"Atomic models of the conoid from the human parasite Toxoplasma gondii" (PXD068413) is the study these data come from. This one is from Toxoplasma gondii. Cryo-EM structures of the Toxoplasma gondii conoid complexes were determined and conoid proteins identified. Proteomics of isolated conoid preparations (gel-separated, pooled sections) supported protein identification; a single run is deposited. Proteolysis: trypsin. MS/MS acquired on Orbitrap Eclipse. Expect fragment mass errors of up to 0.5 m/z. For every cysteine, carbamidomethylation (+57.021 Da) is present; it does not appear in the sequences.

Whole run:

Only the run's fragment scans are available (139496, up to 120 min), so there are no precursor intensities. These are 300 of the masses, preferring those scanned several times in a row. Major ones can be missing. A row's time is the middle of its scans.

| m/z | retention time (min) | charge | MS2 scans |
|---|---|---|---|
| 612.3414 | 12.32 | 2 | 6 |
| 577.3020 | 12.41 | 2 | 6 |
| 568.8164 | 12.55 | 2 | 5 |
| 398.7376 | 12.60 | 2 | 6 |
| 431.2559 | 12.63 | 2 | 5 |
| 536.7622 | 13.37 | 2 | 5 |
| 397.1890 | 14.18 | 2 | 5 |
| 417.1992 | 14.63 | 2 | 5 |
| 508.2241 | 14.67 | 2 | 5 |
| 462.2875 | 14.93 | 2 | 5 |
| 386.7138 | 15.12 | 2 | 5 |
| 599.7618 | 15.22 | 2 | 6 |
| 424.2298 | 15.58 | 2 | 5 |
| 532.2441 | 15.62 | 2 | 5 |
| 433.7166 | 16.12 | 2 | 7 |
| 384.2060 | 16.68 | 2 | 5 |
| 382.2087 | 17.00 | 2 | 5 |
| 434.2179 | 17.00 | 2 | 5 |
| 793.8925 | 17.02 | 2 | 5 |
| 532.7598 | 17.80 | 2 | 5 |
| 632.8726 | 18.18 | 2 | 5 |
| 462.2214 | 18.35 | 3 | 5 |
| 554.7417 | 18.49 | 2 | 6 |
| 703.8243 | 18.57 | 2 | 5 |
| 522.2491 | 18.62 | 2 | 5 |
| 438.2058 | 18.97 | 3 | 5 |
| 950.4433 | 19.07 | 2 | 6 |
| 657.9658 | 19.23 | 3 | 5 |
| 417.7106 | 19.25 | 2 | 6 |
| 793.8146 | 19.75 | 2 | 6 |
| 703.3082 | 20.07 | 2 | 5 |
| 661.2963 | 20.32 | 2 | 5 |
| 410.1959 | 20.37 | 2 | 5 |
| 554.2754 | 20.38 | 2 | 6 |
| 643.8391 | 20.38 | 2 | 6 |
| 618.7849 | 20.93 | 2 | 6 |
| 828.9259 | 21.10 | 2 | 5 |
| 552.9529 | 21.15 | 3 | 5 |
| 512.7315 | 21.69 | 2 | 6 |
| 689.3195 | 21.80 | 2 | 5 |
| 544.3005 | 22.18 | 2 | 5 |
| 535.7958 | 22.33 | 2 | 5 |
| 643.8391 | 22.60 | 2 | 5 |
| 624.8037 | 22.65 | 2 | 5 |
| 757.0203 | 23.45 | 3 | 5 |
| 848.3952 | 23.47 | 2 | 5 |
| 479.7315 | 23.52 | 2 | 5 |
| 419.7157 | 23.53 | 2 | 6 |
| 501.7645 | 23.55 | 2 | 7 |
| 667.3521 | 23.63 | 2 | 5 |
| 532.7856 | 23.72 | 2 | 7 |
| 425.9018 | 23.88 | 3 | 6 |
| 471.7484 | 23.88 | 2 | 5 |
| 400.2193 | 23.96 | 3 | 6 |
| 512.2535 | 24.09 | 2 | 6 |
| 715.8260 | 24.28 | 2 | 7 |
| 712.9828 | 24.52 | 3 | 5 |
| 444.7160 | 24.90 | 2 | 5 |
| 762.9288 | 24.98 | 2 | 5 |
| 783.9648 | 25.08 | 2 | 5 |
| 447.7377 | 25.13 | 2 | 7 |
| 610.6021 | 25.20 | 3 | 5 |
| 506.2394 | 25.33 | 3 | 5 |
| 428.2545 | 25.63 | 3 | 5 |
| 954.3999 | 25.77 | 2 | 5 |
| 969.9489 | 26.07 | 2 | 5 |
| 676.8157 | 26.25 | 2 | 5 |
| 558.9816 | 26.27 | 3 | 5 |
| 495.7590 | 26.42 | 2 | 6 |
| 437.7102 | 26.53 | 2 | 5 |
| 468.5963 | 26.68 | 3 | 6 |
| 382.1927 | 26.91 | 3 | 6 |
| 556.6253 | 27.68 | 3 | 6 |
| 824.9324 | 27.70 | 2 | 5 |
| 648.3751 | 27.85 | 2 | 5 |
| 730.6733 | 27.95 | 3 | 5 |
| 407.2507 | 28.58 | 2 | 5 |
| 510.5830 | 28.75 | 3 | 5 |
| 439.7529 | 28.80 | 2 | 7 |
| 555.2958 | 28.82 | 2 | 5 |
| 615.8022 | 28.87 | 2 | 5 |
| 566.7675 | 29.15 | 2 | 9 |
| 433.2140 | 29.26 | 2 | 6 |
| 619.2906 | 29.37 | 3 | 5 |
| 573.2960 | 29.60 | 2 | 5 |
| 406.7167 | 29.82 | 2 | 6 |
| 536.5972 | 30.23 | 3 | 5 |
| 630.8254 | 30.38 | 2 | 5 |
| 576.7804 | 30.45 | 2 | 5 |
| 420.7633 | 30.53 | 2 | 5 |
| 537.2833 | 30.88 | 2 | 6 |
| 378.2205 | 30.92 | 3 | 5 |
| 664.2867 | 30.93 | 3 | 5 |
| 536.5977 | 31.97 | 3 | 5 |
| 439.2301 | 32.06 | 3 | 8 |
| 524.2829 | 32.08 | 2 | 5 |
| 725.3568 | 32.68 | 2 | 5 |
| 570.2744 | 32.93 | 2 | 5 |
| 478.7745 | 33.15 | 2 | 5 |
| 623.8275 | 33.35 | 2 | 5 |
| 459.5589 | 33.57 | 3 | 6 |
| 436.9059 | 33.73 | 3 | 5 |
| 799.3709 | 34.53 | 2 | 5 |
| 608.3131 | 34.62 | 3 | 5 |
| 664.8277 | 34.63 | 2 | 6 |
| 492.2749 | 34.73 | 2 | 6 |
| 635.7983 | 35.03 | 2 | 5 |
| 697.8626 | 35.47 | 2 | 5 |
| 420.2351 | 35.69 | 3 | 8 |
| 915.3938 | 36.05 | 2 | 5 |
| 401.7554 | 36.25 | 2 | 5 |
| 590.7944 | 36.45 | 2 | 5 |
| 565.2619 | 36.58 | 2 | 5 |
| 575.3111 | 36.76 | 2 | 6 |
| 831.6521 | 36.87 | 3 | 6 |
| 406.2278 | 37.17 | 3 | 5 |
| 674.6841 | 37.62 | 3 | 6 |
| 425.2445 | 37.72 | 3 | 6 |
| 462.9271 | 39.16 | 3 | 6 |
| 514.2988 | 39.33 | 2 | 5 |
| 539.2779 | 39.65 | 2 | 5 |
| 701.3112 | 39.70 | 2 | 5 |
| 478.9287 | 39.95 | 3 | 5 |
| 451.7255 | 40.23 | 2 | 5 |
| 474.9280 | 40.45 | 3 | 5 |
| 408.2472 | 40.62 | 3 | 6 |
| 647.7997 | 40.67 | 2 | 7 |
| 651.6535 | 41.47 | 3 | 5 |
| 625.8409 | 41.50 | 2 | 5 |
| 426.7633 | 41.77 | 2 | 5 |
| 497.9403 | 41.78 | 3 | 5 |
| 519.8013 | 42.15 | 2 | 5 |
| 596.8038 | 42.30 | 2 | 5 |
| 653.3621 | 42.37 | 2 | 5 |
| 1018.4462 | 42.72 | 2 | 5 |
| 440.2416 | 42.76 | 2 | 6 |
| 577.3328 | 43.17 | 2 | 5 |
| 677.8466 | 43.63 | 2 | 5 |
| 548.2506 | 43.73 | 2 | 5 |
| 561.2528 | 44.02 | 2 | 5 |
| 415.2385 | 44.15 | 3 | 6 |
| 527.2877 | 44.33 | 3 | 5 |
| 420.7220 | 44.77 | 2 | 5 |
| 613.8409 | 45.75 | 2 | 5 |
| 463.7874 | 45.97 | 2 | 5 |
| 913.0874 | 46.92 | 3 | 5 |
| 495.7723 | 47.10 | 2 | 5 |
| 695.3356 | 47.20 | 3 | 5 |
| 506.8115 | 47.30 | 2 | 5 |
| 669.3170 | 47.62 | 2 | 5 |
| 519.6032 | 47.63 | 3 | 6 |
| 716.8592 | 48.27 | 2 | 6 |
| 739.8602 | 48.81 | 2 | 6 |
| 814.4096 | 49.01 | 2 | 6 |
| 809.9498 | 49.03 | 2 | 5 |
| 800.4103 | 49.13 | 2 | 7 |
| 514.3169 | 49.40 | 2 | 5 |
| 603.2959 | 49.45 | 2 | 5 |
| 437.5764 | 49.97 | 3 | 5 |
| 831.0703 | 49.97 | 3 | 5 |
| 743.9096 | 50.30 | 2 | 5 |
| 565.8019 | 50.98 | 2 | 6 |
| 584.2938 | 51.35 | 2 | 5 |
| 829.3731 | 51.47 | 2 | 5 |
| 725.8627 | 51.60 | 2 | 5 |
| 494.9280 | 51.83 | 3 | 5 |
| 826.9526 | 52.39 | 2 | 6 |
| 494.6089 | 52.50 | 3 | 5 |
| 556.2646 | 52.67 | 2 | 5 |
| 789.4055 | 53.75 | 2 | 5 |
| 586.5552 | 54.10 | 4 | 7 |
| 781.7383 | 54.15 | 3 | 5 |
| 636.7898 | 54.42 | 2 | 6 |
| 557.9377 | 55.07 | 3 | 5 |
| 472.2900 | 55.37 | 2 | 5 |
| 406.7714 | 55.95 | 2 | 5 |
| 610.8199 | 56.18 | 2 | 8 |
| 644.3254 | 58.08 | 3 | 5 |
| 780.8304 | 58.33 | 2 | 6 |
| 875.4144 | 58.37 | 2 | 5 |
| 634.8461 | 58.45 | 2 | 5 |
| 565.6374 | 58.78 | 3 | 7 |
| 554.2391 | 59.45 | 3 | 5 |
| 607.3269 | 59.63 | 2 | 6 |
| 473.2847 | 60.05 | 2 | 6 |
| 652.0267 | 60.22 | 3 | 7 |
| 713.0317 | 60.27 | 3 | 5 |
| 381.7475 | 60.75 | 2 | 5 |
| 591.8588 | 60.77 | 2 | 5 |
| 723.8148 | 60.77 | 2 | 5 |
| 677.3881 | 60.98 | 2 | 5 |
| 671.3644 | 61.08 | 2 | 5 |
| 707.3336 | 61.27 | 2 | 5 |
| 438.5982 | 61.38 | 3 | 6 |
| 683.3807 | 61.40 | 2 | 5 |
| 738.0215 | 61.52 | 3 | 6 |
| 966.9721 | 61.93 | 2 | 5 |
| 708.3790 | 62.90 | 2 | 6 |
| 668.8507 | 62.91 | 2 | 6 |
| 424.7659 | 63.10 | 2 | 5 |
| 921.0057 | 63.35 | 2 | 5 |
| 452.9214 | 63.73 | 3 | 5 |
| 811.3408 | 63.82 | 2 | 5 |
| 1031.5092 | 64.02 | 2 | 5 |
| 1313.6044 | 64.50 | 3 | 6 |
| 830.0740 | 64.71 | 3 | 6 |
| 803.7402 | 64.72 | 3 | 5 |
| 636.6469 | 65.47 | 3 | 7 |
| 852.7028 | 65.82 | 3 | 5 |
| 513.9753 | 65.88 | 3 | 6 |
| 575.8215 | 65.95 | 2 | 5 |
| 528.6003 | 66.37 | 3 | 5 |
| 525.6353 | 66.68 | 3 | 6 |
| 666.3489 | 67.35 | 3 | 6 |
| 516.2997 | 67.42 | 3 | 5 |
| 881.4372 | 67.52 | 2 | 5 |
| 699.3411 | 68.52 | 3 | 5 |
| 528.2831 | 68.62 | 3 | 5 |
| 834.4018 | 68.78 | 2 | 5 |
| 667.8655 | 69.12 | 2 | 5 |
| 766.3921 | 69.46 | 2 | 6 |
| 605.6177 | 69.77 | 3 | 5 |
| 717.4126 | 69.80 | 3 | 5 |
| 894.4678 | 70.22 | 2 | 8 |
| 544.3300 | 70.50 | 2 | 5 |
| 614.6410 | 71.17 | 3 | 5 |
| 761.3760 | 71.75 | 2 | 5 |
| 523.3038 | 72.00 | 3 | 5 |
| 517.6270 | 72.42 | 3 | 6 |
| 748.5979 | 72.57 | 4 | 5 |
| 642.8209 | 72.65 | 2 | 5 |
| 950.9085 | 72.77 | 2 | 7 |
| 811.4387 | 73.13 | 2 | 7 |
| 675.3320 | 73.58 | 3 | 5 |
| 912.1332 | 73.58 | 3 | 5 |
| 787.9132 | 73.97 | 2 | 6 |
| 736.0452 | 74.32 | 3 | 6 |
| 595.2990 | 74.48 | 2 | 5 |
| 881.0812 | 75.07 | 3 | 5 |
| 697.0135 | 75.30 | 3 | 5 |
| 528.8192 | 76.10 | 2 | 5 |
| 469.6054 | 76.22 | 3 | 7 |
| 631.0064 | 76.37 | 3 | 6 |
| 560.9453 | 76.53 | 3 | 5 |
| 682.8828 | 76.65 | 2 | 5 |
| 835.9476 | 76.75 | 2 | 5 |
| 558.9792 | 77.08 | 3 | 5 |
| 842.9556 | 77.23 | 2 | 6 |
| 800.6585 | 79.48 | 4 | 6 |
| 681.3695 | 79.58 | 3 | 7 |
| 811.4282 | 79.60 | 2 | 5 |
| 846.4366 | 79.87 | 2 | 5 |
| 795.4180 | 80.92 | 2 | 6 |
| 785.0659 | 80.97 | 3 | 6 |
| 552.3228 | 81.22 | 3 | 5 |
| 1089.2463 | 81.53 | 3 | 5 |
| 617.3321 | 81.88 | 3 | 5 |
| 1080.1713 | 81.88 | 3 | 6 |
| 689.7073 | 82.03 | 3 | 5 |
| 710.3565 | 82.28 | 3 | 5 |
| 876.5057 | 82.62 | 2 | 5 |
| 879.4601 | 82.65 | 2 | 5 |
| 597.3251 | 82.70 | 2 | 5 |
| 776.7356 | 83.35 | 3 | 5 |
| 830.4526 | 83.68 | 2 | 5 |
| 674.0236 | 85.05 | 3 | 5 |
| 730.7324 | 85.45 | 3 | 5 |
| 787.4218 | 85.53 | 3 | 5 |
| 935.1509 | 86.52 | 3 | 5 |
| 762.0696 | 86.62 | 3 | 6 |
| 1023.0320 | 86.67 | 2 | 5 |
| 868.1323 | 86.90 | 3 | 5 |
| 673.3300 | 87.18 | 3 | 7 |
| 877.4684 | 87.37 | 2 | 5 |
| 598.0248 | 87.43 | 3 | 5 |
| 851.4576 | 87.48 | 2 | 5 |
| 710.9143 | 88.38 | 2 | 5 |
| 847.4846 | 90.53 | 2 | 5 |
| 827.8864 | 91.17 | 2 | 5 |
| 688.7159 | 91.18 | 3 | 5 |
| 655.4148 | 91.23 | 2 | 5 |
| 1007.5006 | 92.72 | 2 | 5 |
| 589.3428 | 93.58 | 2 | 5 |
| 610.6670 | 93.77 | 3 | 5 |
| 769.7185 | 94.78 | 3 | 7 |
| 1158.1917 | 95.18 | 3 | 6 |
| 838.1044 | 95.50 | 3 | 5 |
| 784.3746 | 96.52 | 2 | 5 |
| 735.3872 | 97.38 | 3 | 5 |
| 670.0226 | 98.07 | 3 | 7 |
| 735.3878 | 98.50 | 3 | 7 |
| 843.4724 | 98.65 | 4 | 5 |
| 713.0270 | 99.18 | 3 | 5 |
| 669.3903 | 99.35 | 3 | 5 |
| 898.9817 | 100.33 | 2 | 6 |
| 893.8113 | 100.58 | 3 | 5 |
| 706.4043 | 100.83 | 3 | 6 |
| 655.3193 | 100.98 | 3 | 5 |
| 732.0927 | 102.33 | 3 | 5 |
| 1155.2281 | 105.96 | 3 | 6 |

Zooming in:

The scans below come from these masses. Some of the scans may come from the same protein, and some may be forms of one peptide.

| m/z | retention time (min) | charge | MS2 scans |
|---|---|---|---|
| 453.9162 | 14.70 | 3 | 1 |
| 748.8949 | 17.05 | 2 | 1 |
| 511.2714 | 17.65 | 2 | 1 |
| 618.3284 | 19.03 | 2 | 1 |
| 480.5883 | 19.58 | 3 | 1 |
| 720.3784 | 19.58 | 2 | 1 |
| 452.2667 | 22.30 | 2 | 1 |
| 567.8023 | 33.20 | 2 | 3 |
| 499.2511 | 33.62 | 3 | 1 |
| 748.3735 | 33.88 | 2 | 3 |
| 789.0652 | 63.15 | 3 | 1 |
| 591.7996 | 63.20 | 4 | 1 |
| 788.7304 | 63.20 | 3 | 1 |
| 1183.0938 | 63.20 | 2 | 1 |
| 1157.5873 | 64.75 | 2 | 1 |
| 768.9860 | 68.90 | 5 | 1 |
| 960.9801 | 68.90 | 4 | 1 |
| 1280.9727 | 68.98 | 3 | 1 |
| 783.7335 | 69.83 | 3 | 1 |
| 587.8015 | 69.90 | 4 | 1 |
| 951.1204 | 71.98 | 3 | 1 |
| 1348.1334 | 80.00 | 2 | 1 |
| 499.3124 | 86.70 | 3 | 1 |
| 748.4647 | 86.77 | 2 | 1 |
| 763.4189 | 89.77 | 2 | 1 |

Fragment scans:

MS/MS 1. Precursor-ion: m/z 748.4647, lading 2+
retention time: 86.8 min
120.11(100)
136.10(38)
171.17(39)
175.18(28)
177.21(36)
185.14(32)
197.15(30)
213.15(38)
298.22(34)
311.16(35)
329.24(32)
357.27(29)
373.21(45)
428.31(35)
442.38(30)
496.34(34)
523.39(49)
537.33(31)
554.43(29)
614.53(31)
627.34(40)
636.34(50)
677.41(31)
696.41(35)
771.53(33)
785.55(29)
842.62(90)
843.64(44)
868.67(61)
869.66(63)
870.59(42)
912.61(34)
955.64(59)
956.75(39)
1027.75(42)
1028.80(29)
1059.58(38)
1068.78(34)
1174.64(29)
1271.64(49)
Matches:
* VGTVAILGAAALGIAAK, probability 90%
Protein: Uncharacterized protein (TGME49_225120, S8F0M5)
Annotated peaks: 357.27 -> b4+, 428.31 -> b5+, 442.38 -> y5-NH3+, 523.39 -> b6-H2O+, 554.43 -> y6-H2O+, 785.55 -> y9+, 842.62 -> y10+, 843.64 -> y10+ iso1, 955.64 -> y11+, 956.75 -> y11+ iso1, 1068.78 -> y12+

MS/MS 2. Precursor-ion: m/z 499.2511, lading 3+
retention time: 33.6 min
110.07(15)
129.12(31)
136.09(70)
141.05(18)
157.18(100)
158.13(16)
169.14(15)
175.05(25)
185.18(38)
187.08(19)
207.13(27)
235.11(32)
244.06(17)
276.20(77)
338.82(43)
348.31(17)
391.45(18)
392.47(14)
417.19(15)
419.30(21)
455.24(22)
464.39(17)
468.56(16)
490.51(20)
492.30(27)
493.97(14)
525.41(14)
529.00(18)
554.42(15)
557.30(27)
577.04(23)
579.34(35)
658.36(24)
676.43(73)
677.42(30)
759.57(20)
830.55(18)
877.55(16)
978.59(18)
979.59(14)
Matches:
* AIYAVTSNPSTDTR, probability 99%
Protein: Uncharacterized protein (TGRH88_028020, A0A7J6K6Q1)
Annotated peaks: 136.09 -> imm. Y, 157.18 -> a2+ or y1-H2O+, 175.05 -> y1+, 185.18 -> b2+, 276.20 -> y2+, 338.82 -> y6++, 348.31 -> b3+, 419.30 -> b4+, 492.30 -> y4+, 579.34 -> y5+, 658.36 -> y6-H2O+, 676.43 -> y6+, 677.42 -> y6+ iso1, 877.55 -> y8+, 978.59 -> y9+

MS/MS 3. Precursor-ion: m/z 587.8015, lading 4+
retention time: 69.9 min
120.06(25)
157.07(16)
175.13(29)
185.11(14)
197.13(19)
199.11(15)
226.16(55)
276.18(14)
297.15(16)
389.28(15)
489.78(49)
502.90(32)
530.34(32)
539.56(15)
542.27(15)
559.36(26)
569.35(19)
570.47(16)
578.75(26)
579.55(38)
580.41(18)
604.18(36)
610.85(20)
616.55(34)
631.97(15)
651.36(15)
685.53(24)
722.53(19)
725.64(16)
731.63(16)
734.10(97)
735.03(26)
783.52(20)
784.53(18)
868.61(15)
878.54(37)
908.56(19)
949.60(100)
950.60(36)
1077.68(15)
Matches:
* DTAVEAPVVPYGLQSVAAMHHR, probability 90%
Protein: Uncharacterized protein (TGRH88_028020, A0A7J6K6Q1)
Annotated peaks: 175.13 -> y1+, 199.11 -> b2-H2O+, 489.78 -> y13+++, 559.36 -> a6+, 569.35 -> b6-H2O+, 580.41 -> y4+, 604.18 -> y11++, 651.36 -> y5+, 685.53 -> y12++, 722.53 -> y6+, 734.10 -> y13++, 783.52 -> b8+ or y14++, 908.56 -> y8+

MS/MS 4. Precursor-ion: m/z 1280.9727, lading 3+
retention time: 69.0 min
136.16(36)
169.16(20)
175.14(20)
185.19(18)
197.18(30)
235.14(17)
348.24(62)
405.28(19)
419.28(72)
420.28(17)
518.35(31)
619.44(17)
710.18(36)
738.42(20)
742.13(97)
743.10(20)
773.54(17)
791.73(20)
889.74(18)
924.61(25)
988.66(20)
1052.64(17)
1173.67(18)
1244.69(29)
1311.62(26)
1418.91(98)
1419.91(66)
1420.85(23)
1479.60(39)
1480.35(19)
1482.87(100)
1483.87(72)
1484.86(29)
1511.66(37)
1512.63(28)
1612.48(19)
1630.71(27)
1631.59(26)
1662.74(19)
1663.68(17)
Relative to scan 2, this peptide measures about 2345.16 Da heavier. The peaks in common include that scan's b2+, b3+, b4+ and y1+. Moved by the same mass, divided by the ion's charge: that scan's y6++ to 1511.66 (y28++ here).
Matches:
* AIYAVTSNPSTDTRDTAVEAPVVPYGLQSVAAM[Oxidation]HHR, probability 90%
Protein: Uncharacterized protein (TGRH88_028020, A0A7J6K6Q1)
Annotated peaks: 136.16 -> imm. Y, 175.14 -> y1+, 185.19 -> b2+, 348.24 -> b3+, 419.28 -> b4+, 420.28 -> b4+ iso1, 518.35 -> b5+, 619.44 -> b6+, 738.42 -> y6+, 742.13 -> y13++, 791.73 -> y14++, 889.74 -> y16++, 924.61 -> y8+, 1052.64 -> y9+, 1173.67 -> y22-H2O++, 1311.62 -> y24++, 1418.91 -> y26++, 1482.87 -> y13+, 1483.87 -> y13+ iso1, 1511.66 -> y28++, 1662.74 -> y31++

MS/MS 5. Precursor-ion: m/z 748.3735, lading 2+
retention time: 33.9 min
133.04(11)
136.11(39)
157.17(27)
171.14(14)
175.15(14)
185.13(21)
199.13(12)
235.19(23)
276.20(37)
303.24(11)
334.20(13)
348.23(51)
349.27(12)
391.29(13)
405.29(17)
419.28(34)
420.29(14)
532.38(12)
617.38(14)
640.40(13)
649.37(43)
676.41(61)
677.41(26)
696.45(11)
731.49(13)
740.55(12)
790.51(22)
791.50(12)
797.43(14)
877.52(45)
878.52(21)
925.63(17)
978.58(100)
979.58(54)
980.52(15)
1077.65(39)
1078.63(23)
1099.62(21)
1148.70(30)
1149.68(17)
The same neutral mass as scan 2, in a different charge state and at about the same time. Recurring here: that scan's b2+, b3+, b4+, y1+, y2+, y6+, y8+ and y9+.
Matches:
* AIYAVTSNPSTDTR, probability 99%
Protein: Uncharacterized protein (TGRH88_028020, A0A7J6K6Q1)
Annotated peaks: 136.11 -> imm. Y, 157.17 -> a2+ or y1-H2O+, 175.15 -> y1+, 185.13 -> b2+, 276.20 -> y2+, 348.23 -> b3+, 391.29 -> y3+, 419.28 -> b4+, 676.41 -> y6+, 677.41 -> y6+ iso1, 790.51 -> y7+, 791.50 -> y7+ iso1, 877.52 -> y8+, 878.52 -> y8+ iso1, 978.58 -> y9+, 979.58 -> y9+ iso1, 1077.65 -> y10+, 1078.63 -> y10+ iso1, 1148.70 -> y11+, 1149.68 -> y11+ iso1

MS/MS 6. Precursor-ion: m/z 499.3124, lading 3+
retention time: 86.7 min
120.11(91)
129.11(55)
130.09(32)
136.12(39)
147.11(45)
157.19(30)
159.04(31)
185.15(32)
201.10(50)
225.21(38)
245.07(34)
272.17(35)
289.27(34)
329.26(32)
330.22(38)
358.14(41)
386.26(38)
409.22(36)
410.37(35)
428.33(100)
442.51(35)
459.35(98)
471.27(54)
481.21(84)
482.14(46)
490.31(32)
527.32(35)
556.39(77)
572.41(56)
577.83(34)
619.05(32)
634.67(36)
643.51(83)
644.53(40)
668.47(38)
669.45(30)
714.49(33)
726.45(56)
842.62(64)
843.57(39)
Matches:
* VGTVAILGAAALGIAAK, probability 98%
Protein: Uncharacterized protein (TGME49_225120, S8F0M5)
Annotated peaks: 129.11 -> a2+ or y1-H2O+, 147.11 -> y1+, 157.19 -> b2+, 289.27 -> y3+, 428.33 -> b5+, 459.35 -> y5+, 572.41 -> y6+, 643.51 -> y7+, 644.53 -> y7+ iso1, 714.49 -> y8+, 842.62 -> y10+, 843.57 -> y10+ iso1

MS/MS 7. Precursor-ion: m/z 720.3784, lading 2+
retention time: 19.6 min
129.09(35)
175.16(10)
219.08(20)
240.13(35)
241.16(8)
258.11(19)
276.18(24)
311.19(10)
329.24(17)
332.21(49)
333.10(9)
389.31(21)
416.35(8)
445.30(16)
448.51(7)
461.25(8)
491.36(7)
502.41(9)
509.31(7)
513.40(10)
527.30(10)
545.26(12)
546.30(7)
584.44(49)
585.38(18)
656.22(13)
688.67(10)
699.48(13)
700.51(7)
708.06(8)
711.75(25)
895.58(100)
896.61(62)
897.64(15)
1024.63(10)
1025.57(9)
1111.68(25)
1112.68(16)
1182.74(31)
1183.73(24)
Matches:
* EKASEPVDAPIQR, probability 99%
Protein: Uncharacterized protein (TGRH88_028020, A0A7J6K6Q1)
Annotated peaks: 175.16 -> y1+, 240.13 -> b2-H2O+, 258.11 -> b2+, 311.19 -> b3-H2O+, 329.24 -> b3+, 416.35 -> y3+ or b4+, 448.51 -> y8++, 513.40 -> y4+, 527.30 -> b5-H2O+, 545.26 -> b5+, 584.44 -> y5+, 585.38 -> y5+ iso1, 656.22 -> y12++, 699.48 -> y6+, 700.51 -> y6+ iso1, 711.75 -> precursor-H2O++, 895.58 -> y8+, 896.61 -> y8+ iso1, 1024.63 -> y9+, 1111.68 -> y10+, 1112.68 -> y10+ iso1, 1182.74 -> y11+, 1183.73 -> y11+ iso1

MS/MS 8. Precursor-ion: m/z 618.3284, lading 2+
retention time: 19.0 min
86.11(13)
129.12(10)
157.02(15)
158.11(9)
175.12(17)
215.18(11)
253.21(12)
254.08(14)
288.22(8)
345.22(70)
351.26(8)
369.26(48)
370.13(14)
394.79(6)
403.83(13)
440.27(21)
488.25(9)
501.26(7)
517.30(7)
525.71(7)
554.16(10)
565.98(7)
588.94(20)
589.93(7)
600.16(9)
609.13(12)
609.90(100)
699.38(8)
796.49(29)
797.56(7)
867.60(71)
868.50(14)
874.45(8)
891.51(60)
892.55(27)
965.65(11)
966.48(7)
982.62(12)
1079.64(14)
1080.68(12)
Matches:
* RPDAPPAADLGR, probability 99%
Protein: Uncharacterized protein (TGRH88_028020, A0A7J6K6Q1)
Annotated peaks: 86.11 -> imm. L/I, 129.12 -> a1+, 175.12 -> y1+, 215.18 -> y2-NH3+, 254.08 -> b2+, 345.22 -> y3+, 351.26 -> b3-H2O+, 369.26 -> b3+, 370.13 -> b3+ iso1, 440.27 -> b4+, 699.38 -> y7+, 796.49 -> y8+, 797.56 -> y8+ iso1, 867.60 -> y9+, 868.50 -> y9+ iso1, 874.45 -> b9-NH3+, 891.51 -> b9+, 892.55 -> b9+ iso1, 982.62 -> y10+, 1079.64 -> y11+, 1080.68 -> y11+ iso1

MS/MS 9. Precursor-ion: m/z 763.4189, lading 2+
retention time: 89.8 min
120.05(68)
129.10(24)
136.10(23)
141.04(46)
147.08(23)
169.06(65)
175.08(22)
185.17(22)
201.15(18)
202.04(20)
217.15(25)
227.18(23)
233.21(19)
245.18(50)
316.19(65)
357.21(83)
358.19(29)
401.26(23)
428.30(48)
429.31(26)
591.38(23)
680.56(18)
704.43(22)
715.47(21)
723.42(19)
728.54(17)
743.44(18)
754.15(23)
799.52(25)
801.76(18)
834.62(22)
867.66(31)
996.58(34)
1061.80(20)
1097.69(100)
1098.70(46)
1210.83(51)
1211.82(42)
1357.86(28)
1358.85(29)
Matches:
* APFITEYLYAPLK, probability 99%
Protein: DEAD/DEAH box helicase domain-containing protein (TGME49_294350, A0A125YTI6)
Annotated peaks: 120.05 -> imm. F, 129.10 -> y1-H2O+, 136.10 -> imm. Y, 141.04 -> a2+, 147.08 -> y1+, 169.06 -> b2+, 316.19 -> b3+, 357.21 -> y3+, 358.19 -> y3+ iso1, 401.26 -> a4+, 428.30 -> y4+, 591.38 -> y5+, 704.43 -> y6+, 867.66 -> y7+, 996.58 -> y8+, 1097.69 -> y9+, 1098.70 -> y9+ iso1, 1210.83 -> y10+, 1211.82 -> y10+ iso1, 1357.86 -> y11+, 1358.85 -> y11+ iso1

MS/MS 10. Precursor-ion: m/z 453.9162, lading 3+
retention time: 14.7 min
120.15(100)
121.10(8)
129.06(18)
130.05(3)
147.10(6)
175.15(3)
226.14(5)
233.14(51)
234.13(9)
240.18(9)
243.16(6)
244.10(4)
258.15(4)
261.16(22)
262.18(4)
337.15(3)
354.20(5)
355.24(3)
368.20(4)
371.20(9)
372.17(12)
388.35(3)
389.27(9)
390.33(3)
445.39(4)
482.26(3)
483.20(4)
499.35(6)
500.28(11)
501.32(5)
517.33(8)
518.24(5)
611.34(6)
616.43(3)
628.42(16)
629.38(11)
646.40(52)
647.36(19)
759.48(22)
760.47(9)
Matches:
* QKTSRSSPQVNK, probability 95%
Protein: Uncharacterized protein (TGME49_218950, S8FZJ5)
Annotated peaks: 129.06 -> y1-H2O+ or b2++, 147.10 -> y1+, 240.18 -> b2-NH3+, 243.16 -> y2-H2O+, 261.16 -> y2+, 371.20 -> y7-H2O++, 388.35 -> b7++, 445.39 -> b4+, 616.43 -> y11++, 759.48 -> y7+, 760.47 -> y7+ iso1

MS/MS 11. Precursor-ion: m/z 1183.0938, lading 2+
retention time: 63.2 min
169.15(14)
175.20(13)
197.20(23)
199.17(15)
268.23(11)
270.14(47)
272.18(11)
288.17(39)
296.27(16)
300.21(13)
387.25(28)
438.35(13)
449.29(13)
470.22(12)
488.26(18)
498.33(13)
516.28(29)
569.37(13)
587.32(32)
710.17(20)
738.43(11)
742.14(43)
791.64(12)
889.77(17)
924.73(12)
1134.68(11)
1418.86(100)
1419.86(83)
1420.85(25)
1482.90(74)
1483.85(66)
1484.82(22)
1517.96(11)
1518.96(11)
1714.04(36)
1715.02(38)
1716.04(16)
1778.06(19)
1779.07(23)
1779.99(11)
Matches:
* DTAVEAPVVPYGLQSVAAM[Oxidation]HHR selected as M+1, probability 90%
Protein: Uncharacterized protein (TGRH88_028020, A0A7J6K6Q1)
Annotated peaks: 175.20 -> y1+, 199.17 -> b2-H2O+, 270.14 -> b3-H2O+, 288.17 -> b3+, 387.25 -> b4+, 449.29 -> y3+, 488.26 -> a5+, 498.33 -> b5-H2O+, 516.28 -> b5+, 569.37 -> b6-H2O+, 587.32 -> b6+, 738.43 -> y6+, 742.14 -> y13++, 791.64 -> y14++, 889.77 -> y16++, 1482.90 -> y13+, 1483.85 -> y13+ iso1, 1778.06 -> y16+, 1779.07 -> y16+ iso1

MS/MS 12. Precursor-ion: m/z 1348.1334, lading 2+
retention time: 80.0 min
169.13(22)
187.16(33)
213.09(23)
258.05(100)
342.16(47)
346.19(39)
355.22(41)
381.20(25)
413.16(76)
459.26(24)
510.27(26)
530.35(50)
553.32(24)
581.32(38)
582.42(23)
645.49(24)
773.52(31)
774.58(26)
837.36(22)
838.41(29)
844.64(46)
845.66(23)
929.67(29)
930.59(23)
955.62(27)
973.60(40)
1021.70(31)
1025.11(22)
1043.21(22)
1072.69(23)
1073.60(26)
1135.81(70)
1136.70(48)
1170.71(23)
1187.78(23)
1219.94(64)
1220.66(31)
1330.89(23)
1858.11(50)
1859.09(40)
Matches:
* AWPAPDEAPSASAEQDVEAGADALAQK, probability 99%
Protein: Aromatic and large neutral amino acid transporter 5-3 (ApiAT5-3, A0A7J6K338)
Annotated peaks: 258.05 -> b2+, 346.19 -> y3+, 355.22 -> b3+, 459.26 -> y4+, 530.35 -> y5+, 645.49 -> y6+, 773.52 -> y8+, 837.36 -> y17++, 838.41 -> b8+, 844.64 -> y9+, 845.66 -> y9+ iso1, 929.67 -> y19++, 955.62 -> y10-H2O+, 973.60 -> y10+, 1072.69 -> y11+, 1135.81 -> y23++, 1170.71 -> y12-NH3+, 1187.78 -> y12+, 1219.94 -> y25++, 1858.11 -> y19+, 1859.09 -> y19+ iso1

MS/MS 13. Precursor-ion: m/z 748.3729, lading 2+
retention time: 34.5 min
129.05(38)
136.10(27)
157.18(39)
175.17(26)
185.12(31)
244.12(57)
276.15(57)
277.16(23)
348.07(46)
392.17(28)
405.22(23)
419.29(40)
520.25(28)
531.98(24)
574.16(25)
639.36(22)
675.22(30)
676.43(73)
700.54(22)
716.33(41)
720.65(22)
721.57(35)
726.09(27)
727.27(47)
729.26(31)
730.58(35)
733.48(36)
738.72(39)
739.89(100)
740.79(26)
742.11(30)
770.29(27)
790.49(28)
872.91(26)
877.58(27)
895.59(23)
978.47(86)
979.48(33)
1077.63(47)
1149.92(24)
The same neutral mass as scan 2, at another charge. Shared peaks include that scan's b2+, b3+, b4+, y1+, y2+, y6+, y8+ and y9+.
Matches:
* AIYAVTSNPSTDTR, probability 99%
Protein: Uncharacterized protein (TGRH88_028020, A0A7J6K6Q1)
Annotated peaks: 136.10 -> imm. Y, 157.18 -> a2+ or y1-H2O+, 175.17 -> y1+, 185.12 -> b2+, 276.15 -> y2+, 348.07 -> b3+, 419.29 -> b4+, 676.43 -> y6+, 790.49 -> y7+, 877.58 -> y8+, 978.47 -> y9+, 979.48 -> y9+ iso1, 1077.63 -> y10+

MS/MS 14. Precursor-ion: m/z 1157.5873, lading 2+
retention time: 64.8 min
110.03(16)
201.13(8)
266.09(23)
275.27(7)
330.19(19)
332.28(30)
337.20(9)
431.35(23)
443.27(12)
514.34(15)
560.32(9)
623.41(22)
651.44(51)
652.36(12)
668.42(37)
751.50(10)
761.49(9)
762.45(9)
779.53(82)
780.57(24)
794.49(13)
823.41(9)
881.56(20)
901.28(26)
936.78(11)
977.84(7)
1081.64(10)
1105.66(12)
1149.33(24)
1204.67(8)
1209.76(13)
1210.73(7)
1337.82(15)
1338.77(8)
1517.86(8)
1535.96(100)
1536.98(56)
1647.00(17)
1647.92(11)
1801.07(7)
Matches:
* SIELAHQPTGAGASLSSFEVGGAK, probability 99%
Protein: Aromatic and large neutral amino acid transporter 5-3 (ApiAT5-3, A0A7J6K338)
Annotated peaks: 110.03 -> imm. H, 275.27 -> y3+, 330.19 -> b3+, 332.28 -> y4+, 431.35 -> y5+, 443.27 -> b4+, 514.34 -> b5+, 560.32 -> y6+, 623.41 -> a6+, 651.44 -> b6+, 652.36 -> b6+ iso1, 751.50 -> a7+, 761.49 -> b7-H2O+, 762.45 -> b7-NH3+, 779.53 -> b7+, 780.57 -> b7+ iso1, 794.49 -> y8+, 881.56 -> y9+, 901.28 -> y19++, 936.78 -> y20++, 1081.64 -> y11+, 1105.66 -> b11+, 1209.76 -> y13+, 1210.73 -> y13+ iso1, 1337.82 -> y15+, 1338.77 -> y15+ iso1, 1517.86 -> y17-H2O+, 1535.96 -> y17+, 1536.98 -> y17+ iso1, 1801.07 -> y19+

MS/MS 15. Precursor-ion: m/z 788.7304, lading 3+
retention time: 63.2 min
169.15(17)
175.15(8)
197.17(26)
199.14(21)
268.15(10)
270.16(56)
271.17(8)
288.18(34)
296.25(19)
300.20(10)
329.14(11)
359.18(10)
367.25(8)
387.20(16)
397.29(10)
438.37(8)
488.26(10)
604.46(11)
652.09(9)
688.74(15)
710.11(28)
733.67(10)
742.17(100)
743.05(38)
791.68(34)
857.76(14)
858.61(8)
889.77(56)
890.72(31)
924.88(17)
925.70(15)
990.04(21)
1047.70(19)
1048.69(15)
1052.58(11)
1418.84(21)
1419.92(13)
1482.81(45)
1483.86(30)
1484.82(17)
Compared with scan 4, the neutral mass is about 1476.73 Da lighter. The peaks in common include that scan's y1+, y9+, y13+, y13++, y14++ and y16++.
Matches:
* DTAVEAPVVPYGLQSVAAM[Oxidation]HHR, probability 90%
Protein: Uncharacterized protein (TGRH88_028020, A0A7J6K6Q1)
Annotated peaks: 175.15 -> y1+, 199.14 -> b2-H2O+, 270.16 -> b3-H2O+, 288.18 -> b3+, 359.18 -> a4+, 387.20 -> b4+, 488.26 -> a5+, 742.17 -> y13++, 791.68 -> y14++, 889.77 -> y16++, 1052.58 -> y9+, 1482.81 -> y13+, 1483.86 -> y13+ iso1

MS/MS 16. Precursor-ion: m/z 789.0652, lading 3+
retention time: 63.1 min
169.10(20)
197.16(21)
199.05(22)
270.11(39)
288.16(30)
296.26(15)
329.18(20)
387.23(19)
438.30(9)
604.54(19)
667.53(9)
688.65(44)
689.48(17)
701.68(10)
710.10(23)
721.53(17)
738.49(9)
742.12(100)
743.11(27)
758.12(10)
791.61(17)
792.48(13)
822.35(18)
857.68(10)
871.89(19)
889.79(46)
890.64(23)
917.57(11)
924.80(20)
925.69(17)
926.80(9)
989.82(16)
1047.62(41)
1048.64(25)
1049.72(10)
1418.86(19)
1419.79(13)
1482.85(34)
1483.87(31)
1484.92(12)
Matches:
* DTAVEAPVVPYGLQSVAAM[Oxidation]HHR selected as M+1, probability 90%
Protein: Uncharacterized protein (TGRH88_028020, A0A7J6K6Q1)
Annotated peaks: 199.05 -> b2-H2O+, 270.11 -> b3-H2O+, 288.16 -> b3+, 387.23 -> b4+, 667.53 -> y5+, 738.49 -> y6+, 742.12 -> y13++, 791.61 -> y14++, 889.79 -> y16++, 924.80 -> y17++ or y8+, 989.82 -> y18++, 1482.85 -> y13+, 1483.87 -> y13+ iso1

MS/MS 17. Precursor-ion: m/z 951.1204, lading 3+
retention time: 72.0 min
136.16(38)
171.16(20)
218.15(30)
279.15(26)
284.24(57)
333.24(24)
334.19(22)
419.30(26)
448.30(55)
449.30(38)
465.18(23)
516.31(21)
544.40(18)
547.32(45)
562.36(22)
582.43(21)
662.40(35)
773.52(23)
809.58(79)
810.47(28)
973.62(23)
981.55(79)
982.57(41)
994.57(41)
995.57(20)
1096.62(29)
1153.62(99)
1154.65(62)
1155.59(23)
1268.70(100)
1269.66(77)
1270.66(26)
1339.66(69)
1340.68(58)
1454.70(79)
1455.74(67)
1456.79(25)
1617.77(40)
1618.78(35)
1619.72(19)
Relative to scan 12, the neutral mass is about 156.09 Da heavier. Shared peaks include that scan's y8+ and y10+. Shifted by that mass: that scan's b8+ to 994.57 (b9+ here).
Matches:
* RAWPAPDEAPSASAEQDVEAGADALAQK, probability 60%
* another sequence or form, probability 40%
Protein: Aromatic and large neutral amino acid transporter 5-3 (ApiAT5-3, A0A7J6K338), if the peptide is right
Annotated peaks: 582.43 -> b5+, 662.40 -> b6-NH3+, 773.52 -> y8+, 973.62 -> y10+, 994.57 -> b9+, 995.57 -> b9+ iso1

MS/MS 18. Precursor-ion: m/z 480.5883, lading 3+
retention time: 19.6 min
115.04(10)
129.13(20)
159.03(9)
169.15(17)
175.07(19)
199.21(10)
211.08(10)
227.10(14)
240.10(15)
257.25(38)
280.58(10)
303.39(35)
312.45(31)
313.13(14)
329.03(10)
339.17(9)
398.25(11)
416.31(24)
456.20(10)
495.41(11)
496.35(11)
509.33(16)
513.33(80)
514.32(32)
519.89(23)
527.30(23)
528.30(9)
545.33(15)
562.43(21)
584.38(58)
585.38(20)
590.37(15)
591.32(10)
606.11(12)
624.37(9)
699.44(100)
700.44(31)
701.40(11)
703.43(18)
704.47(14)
The same neutral mass as scan 7, in a different charge state and at about the same time. Shared peaks include scan 7's b5+, y1+, y4+, y5+ and y6+.
Matches:
* EKASEPVDAPIQR, probability 99%
Protein: Uncharacterized protein (TGRH88_028020, A0A7J6K6Q1)
Annotated peaks: 175.07 -> y1+, 257.25 -> y4++, 303.39 -> y2+, 398.25 -> b4-H2O+ or y3-H2O+, 416.31 -> y3+ or b4+, 513.33 -> y4+, 514.32 -> y4+ iso1, 527.30 -> b5-H2O+, 545.33 -> b5+, 584.38 -> y5+, 585.38 -> y5+ iso1, 624.37 -> b6-H2O+ or b12-H2O++, 699.44 -> y6+, 700.44 -> y6+ iso1

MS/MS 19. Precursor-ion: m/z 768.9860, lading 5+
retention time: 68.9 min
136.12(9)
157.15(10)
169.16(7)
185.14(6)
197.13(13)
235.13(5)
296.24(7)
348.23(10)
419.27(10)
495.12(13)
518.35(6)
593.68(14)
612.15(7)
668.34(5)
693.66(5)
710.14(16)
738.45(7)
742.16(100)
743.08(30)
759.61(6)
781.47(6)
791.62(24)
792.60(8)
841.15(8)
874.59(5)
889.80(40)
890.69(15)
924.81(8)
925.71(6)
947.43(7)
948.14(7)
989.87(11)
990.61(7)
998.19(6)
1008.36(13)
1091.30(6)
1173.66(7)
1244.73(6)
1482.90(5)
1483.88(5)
The same neutral mass as scan 4, at another charge and at about the same time. Shared peaks include that scan's b3+, b4+, b5+, y6+, y13+, y13++, y14++ and y16++.
Matches:
* AIYAVTSNPSTDTRDTAVEAPVVPYGLQSVAAM[Oxidation]HHR, probability 90%
Protein: Uncharacterized protein (TGRH88_028020, A0A7J6K6Q1)
Annotated peaks: 136.12 -> imm. Y, 157.15 -> a2+ or y1-H2O+, 185.14 -> b2+, 348.23 -> b3+, 419.27 -> b4+, 518.35 -> b5+, 612.15 -> y11++, 693.66 -> y12++, 738.45 -> y6+, 742.16 -> y13++, 791.62 -> y14++, 841.15 -> y15++ or y23+++, 889.80 -> y16++, 989.87 -> y18++, 1173.66 -> y22-H2O++, 1482.90 -> y13+, 1483.88 -> y13+ iso1

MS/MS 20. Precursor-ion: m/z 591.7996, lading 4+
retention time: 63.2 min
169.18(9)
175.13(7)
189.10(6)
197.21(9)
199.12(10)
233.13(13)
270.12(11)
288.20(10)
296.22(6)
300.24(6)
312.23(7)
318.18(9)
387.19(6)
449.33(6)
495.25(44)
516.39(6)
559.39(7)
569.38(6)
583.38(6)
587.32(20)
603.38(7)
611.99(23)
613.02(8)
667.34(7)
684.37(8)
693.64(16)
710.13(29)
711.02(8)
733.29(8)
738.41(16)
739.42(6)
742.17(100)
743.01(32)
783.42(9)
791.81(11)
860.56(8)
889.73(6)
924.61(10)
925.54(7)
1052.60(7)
The same neutral mass as scan 15, in a different charge state and at about the same time. Recurring here: scan 15's b3+, b4+, y1+, y9+, y13++, y14++ and y16++.
Matches:
* DTAVEAPVVPYGLQSVAAM[Oxidation]HHR, probability 99%
Protein: Uncharacterized protein (TGRH88_028020, A0A7J6K6Q1)
Annotated peaks: 175.13 -> y1+, 189.10 -> a2+, 199.12 -> b2-H2O+, 270.12 -> b3-H2O+, 288.20 -> b3+, 312.23 -> y2+, 387.19 -> b4+, 449.33 -> y3+, 495.25 -> y13+++, 516.39 -> b5+, 559.39 -> a6+, 569.38 -> b6-H2O+, 583.38 -> y10++, 587.32 -> b6+, 611.99 -> y11++, 667.34 -> y5+, 684.37 -> b7+, 693.64 -> y12++, 738.41 -> y6+, 739.42 -> y6+ iso1, 742.17 -> y13++, 783.42 -> b8+, 791.81 -> y14++, 889.73 -> y16++, 924.61 -> y8+, 925.54 -> y8+ iso1, 1052.60 -> y9+

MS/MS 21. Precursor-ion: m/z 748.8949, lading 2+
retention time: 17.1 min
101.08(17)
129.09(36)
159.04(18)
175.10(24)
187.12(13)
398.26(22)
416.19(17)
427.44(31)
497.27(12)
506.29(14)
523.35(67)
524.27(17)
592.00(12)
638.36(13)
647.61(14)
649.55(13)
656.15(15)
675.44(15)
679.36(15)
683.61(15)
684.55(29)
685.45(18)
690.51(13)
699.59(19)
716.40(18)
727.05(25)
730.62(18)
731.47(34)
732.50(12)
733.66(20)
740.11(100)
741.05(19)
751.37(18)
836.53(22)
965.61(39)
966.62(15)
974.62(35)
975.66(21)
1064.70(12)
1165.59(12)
Matches:
* SVQTVESSRPPGPR, probability 99%
Protein: Uncharacterized protein (TGRH88_028020, A0A7J6K6Q1)
Annotated peaks: 159.04 -> a2+, 175.10 -> y1+, 187.12 -> b2+, 398.26 -> b4-H2O+, 416.19 -> b4+, 427.44 -> y8++, 497.27 -> b5-H2O+, 506.29 -> y5-NH3+, 523.35 -> y5+, 524.27 -> y5+ iso1, 592.00 -> y11++, 656.15 -> y12++, 679.36 -> y6+, 731.47 -> b7+, 732.50 -> b7+ iso1, 740.11 -> precursor-H2O++, 836.53 -> y8-NH3+, 965.61 -> y9-NH3+, 966.62 -> y9-NH3+ iso1, 974.62 -> b9+, 975.66 -> b9+ iso1, 1165.59 -> y11-NH3+

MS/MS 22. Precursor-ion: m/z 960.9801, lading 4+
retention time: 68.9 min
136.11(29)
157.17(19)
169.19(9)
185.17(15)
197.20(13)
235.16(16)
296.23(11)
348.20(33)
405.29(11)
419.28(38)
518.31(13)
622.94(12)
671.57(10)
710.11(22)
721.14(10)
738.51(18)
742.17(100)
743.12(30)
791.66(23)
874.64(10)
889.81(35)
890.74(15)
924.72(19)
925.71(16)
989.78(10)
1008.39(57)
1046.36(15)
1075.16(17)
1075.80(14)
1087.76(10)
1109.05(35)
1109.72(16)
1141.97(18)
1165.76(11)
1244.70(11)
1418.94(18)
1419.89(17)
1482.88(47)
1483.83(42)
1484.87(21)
The same neutral mass as scan 19, at another charge and at about the same time. Shared peaks include that scan's b4+, b5+, y6+, y13+, y13++, y14++, y16++ and y18++.
Matches:
* AIYAVTSNPSTDTRDTAVEAPVVPYGLQSVAAM[Oxidation]HHR, probability 90%
Protein: Uncharacterized protein (TGRH88_028020, A0A7J6K6Q1)
Annotated peaks: 136.11 -> imm. Y, 185.17 -> b2+, 348.20 -> b3+, 419.28 -> b4+, 518.31 -> b5+, 738.51 -> y6+, 742.17 -> y13++, 791.66 -> y14++, 889.81 -> y16++, 924.72 -> y8+, 989.78 -> y18++, 1087.76 -> b11-H2O+, 1141.97 -> y32+++, 1165.76 -> y10+, 1482.88 -> y13+, 1483.83 -> y13+ iso1

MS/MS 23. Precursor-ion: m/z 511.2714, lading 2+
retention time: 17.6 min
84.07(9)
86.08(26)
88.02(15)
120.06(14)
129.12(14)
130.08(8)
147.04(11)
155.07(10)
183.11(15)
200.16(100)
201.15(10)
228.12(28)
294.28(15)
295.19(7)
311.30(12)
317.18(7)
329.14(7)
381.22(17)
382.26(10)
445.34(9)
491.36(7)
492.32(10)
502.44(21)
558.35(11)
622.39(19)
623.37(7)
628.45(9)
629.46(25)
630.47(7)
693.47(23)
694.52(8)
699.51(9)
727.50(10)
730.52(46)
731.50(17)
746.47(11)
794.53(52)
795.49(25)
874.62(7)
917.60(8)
Matches:
* NLTAIQSM[Oxidation]K, probability 99%
Protein: Aromatic and large neutral amino acid transporter 5-3 (ApiAT5-3, A0A7J6K338)
Annotated peaks: 86.08 -> imm. L/I, 129.12 -> y1-H2O+, 147.04 -> y1+, 200.16 -> a2+, 228.12 -> b2+, 294.28 -> y2+, 311.30 -> b3-H2O+, 329.14 -> b3+, 381.22 -> y3+, 491.36 -> y4-H2O+, 492.32 -> y4-NH3+, 502.44 -> precursor-H2O++, 622.39 -> y5+, 693.47 -> y6+, 694.52 -> y6+ iso1, 794.53 -> y7+, 795.49 -> y7+ iso1

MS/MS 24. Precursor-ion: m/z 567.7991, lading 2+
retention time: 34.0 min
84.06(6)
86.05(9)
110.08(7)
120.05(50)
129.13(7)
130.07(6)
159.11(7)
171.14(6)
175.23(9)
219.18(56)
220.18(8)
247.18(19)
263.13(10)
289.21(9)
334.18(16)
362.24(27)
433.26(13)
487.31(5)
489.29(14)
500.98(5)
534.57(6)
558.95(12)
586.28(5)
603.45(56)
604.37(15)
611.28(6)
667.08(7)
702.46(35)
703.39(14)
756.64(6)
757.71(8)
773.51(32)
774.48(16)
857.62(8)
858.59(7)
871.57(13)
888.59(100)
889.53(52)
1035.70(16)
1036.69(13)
Matches:
* VFDAVNTVNR, probability 99%
Protein: Uncharacterized protein (TGME49_225120, S8F0M5)
Annotated peaks: 120.05 -> imm. F, 175.23 -> y1+, 219.18 -> a2+, 247.18 -> b2+, 289.21 -> y2+, 334.18 -> a3+, 362.24 -> b3+, 433.26 -> b4+, 489.29 -> y4+, 558.95 -> precursor-H2O++, 586.28 -> y5-NH3+, 603.45 -> y5+, 604.37 -> y5+ iso1, 702.46 -> y6+, 703.39 -> y6+ iso1, 773.51 -> y7+, 774.48 -> y7+ iso1, 871.57 -> y8-NH3+, 888.59 -> y8+, 889.53 -> y8+ iso1, 1035.70 -> y9+, 1036.69 -> y9+ iso1

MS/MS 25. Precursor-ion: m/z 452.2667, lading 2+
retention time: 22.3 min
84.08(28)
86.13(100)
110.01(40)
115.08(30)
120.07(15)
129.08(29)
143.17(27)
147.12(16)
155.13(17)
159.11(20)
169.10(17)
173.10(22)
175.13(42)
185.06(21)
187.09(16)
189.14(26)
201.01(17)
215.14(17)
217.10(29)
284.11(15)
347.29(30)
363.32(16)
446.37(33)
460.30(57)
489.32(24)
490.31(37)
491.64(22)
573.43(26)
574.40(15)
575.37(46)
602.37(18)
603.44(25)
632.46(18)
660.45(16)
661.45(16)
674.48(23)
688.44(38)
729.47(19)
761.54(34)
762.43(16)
Matches:
* AASTLLATR, probability 90%
Protein: DEAD/DEAH box helicase domain-containing protein (TGME49_294350, A0A125YTI6)
Annotated peaks: 86.13 -> imm. L/I, 115.08 -> a2+, 143.17 -> b2+, 175.13 -> y1+, 347.29 -> y3+, 460.30 -> y4+, 573.43 -> y5+, 674.48 -> y6+, 729.47 -> b8+, 761.54 -> y7+, 762.43 -> y7+ iso1

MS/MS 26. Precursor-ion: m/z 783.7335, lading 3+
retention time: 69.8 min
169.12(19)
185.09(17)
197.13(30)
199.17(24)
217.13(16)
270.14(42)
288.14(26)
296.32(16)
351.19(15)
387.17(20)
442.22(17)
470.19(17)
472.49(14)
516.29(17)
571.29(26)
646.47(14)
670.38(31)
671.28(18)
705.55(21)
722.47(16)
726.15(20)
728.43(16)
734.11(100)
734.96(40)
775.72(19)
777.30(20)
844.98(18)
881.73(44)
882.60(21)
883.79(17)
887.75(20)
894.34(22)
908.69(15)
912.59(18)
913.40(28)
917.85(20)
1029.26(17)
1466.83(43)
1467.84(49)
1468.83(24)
Matches:
* DTAVEAPVVPYGLQSVAAMHHR selected as M+1, probability 90%
Protein: Uncharacterized protein (TGRH88_028020, A0A7J6K6Q1)
Annotated peaks: 199.17 -> b2-H2O+, 217.13 -> b2+, 270.14 -> b3-H2O+, 288.14 -> b3+, 387.17 -> b4+, 516.29 -> b5+, 722.47 -> y6+, 734.11 -> y13++, 881.73 -> y16++, 908.69 -> y8+ or y17-NH3++, 1466.83 -> y13+

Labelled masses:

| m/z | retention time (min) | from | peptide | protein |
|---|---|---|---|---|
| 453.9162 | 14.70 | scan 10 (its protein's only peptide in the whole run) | QKTSRSSPQVNK | Uncharacterized protein (S8FZJ5) (rests on one peptide) |
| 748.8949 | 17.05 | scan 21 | SVQTVESSRPPGPR | Uncharacterized protein (A0A7J6K6Q1) |
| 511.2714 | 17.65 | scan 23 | NLTAIQSM[Oxidation]K | ApiAT5-3 |
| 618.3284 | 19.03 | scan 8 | RPDAPPAADLGR | Uncharacterized protein (A0A7J6K6Q1) |
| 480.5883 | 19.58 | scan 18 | EKASEPVDAPIQR | Uncharacterized protein (A0A7J6K6Q1) |
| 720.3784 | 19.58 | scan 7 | EKASEPVDAPIQR | Uncharacterized protein (A0A7J6K6Q1) |
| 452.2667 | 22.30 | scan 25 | AASTLLATR | DEAD/DEAH box helicase domain-containing protein (A0A125YTI6) |
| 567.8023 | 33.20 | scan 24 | VFDAVNTVNR | Uncharacterized protein (S8F0M5) |
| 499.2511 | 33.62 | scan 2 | AIYAVTSNPSTDTR | Uncharacterized protein (A0A7J6K6Q1) |
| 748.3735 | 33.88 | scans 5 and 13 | AIYAVTSNPSTDTR | Uncharacterized protein (A0A7J6K6Q1) |
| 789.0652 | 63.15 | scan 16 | DTAVEAPVVPYGLQSVAAM[Oxidation]HHR selected as M+1 | Uncharacterized protein (A0A7J6K6Q1) |
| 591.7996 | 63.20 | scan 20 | DTAVEAPVVPYGLQSVAAM[Oxidation]HHR | Uncharacterized protein (A0A7J6K6Q1) |
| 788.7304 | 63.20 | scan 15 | DTAVEAPVVPYGLQSVAAM[Oxidation]HHR | Uncharacterized protein (A0A7J6K6Q1) |
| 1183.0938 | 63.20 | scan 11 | DTAVEAPVVPYGLQSVAAM[Oxidation]HHR selected as M+1 | Uncharacterized protein (A0A7J6K6Q1) |
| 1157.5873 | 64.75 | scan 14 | SIELAHQPTGAGASLSSFEVGGAK | ApiAT5-3 |
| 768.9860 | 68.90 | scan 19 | AIYAVTSNPSTDTRDTAVEAPVVPYGLQSVAAM[Oxidation]HHR | Uncharacterized protein (A0A7J6K6Q1) |
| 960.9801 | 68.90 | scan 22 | AIYAVTSNPSTDTRDTAVEAPVVPYGLQSVAAM[Oxidation]HHR | Uncharacterized protein (A0A7J6K6Q1) |
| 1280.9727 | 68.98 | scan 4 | AIYAVTSNPSTDTRDTAVEAPVVPYGLQSVAAM[Oxidation]HHR | Uncharacterized protein (A0A7J6K6Q1) |
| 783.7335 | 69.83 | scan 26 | DTAVEAPVVPYGLQSVAAMHHR selected as M+1 | Uncharacterized protein (A0A7J6K6Q1) |
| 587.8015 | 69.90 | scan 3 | DTAVEAPVVPYGLQSVAAMHHR | Uncharacterized protein (A0A7J6K6Q1) |
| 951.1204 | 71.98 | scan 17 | RAWPAPDEAPSASAEQDVEAGADALAQK (uncertain) | ApiAT5-3, if the peptide is right |
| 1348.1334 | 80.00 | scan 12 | AWPAPDEAPSASAEQDVEAGADALAQK | ApiAT5-3 |
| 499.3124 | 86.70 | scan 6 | VGTVAILGAAALGIAAK | Uncharacterized protein (S8F0M5) |
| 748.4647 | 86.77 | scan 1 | VGTVAILGAAALGIAAK | Uncharacterized protein (S8F0M5) |
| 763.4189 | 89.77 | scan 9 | APFITEYLYAPLK | DEAD/DEAH box helicase domain-containing protein (A0A125YTI6) |

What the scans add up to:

- Scans 1, 6 and 24: 2 peptides of Uncharacterized protein (TGME49_225120, S8F0M5). These scans cover residues 46-62 and 184-193 of its 242 residues.
- Scans 2, 3, 4, 5, 7, 8, 11, 13, 15, 16, 18, 19, 20, 21, 22 and 26: 6 peptides of Uncharacterized protein (TGRH88_028020, A0A7J6K6Q1). These scans cover residues 2431-2466, 2528-2553 and 2575-2587 of its 2595 residues.
- Scans 9 and 25: 2 peptides of DEAD/DEAH box helicase domain-containing protein (TGME49_294350, A0A125YTI6). These scans cover residues 693-705 and 2232-2240 of its 2434 residues.
- Scans 12, 14 and 23: 3 peptides of Aromatic and large neutral amino acid transporter 5-3 (ApiAT5-3, A0A7J6K338). These scans cover residues 24-47, 280-306 and 310-318 of its 504 residues. Scan 17 may belong here too.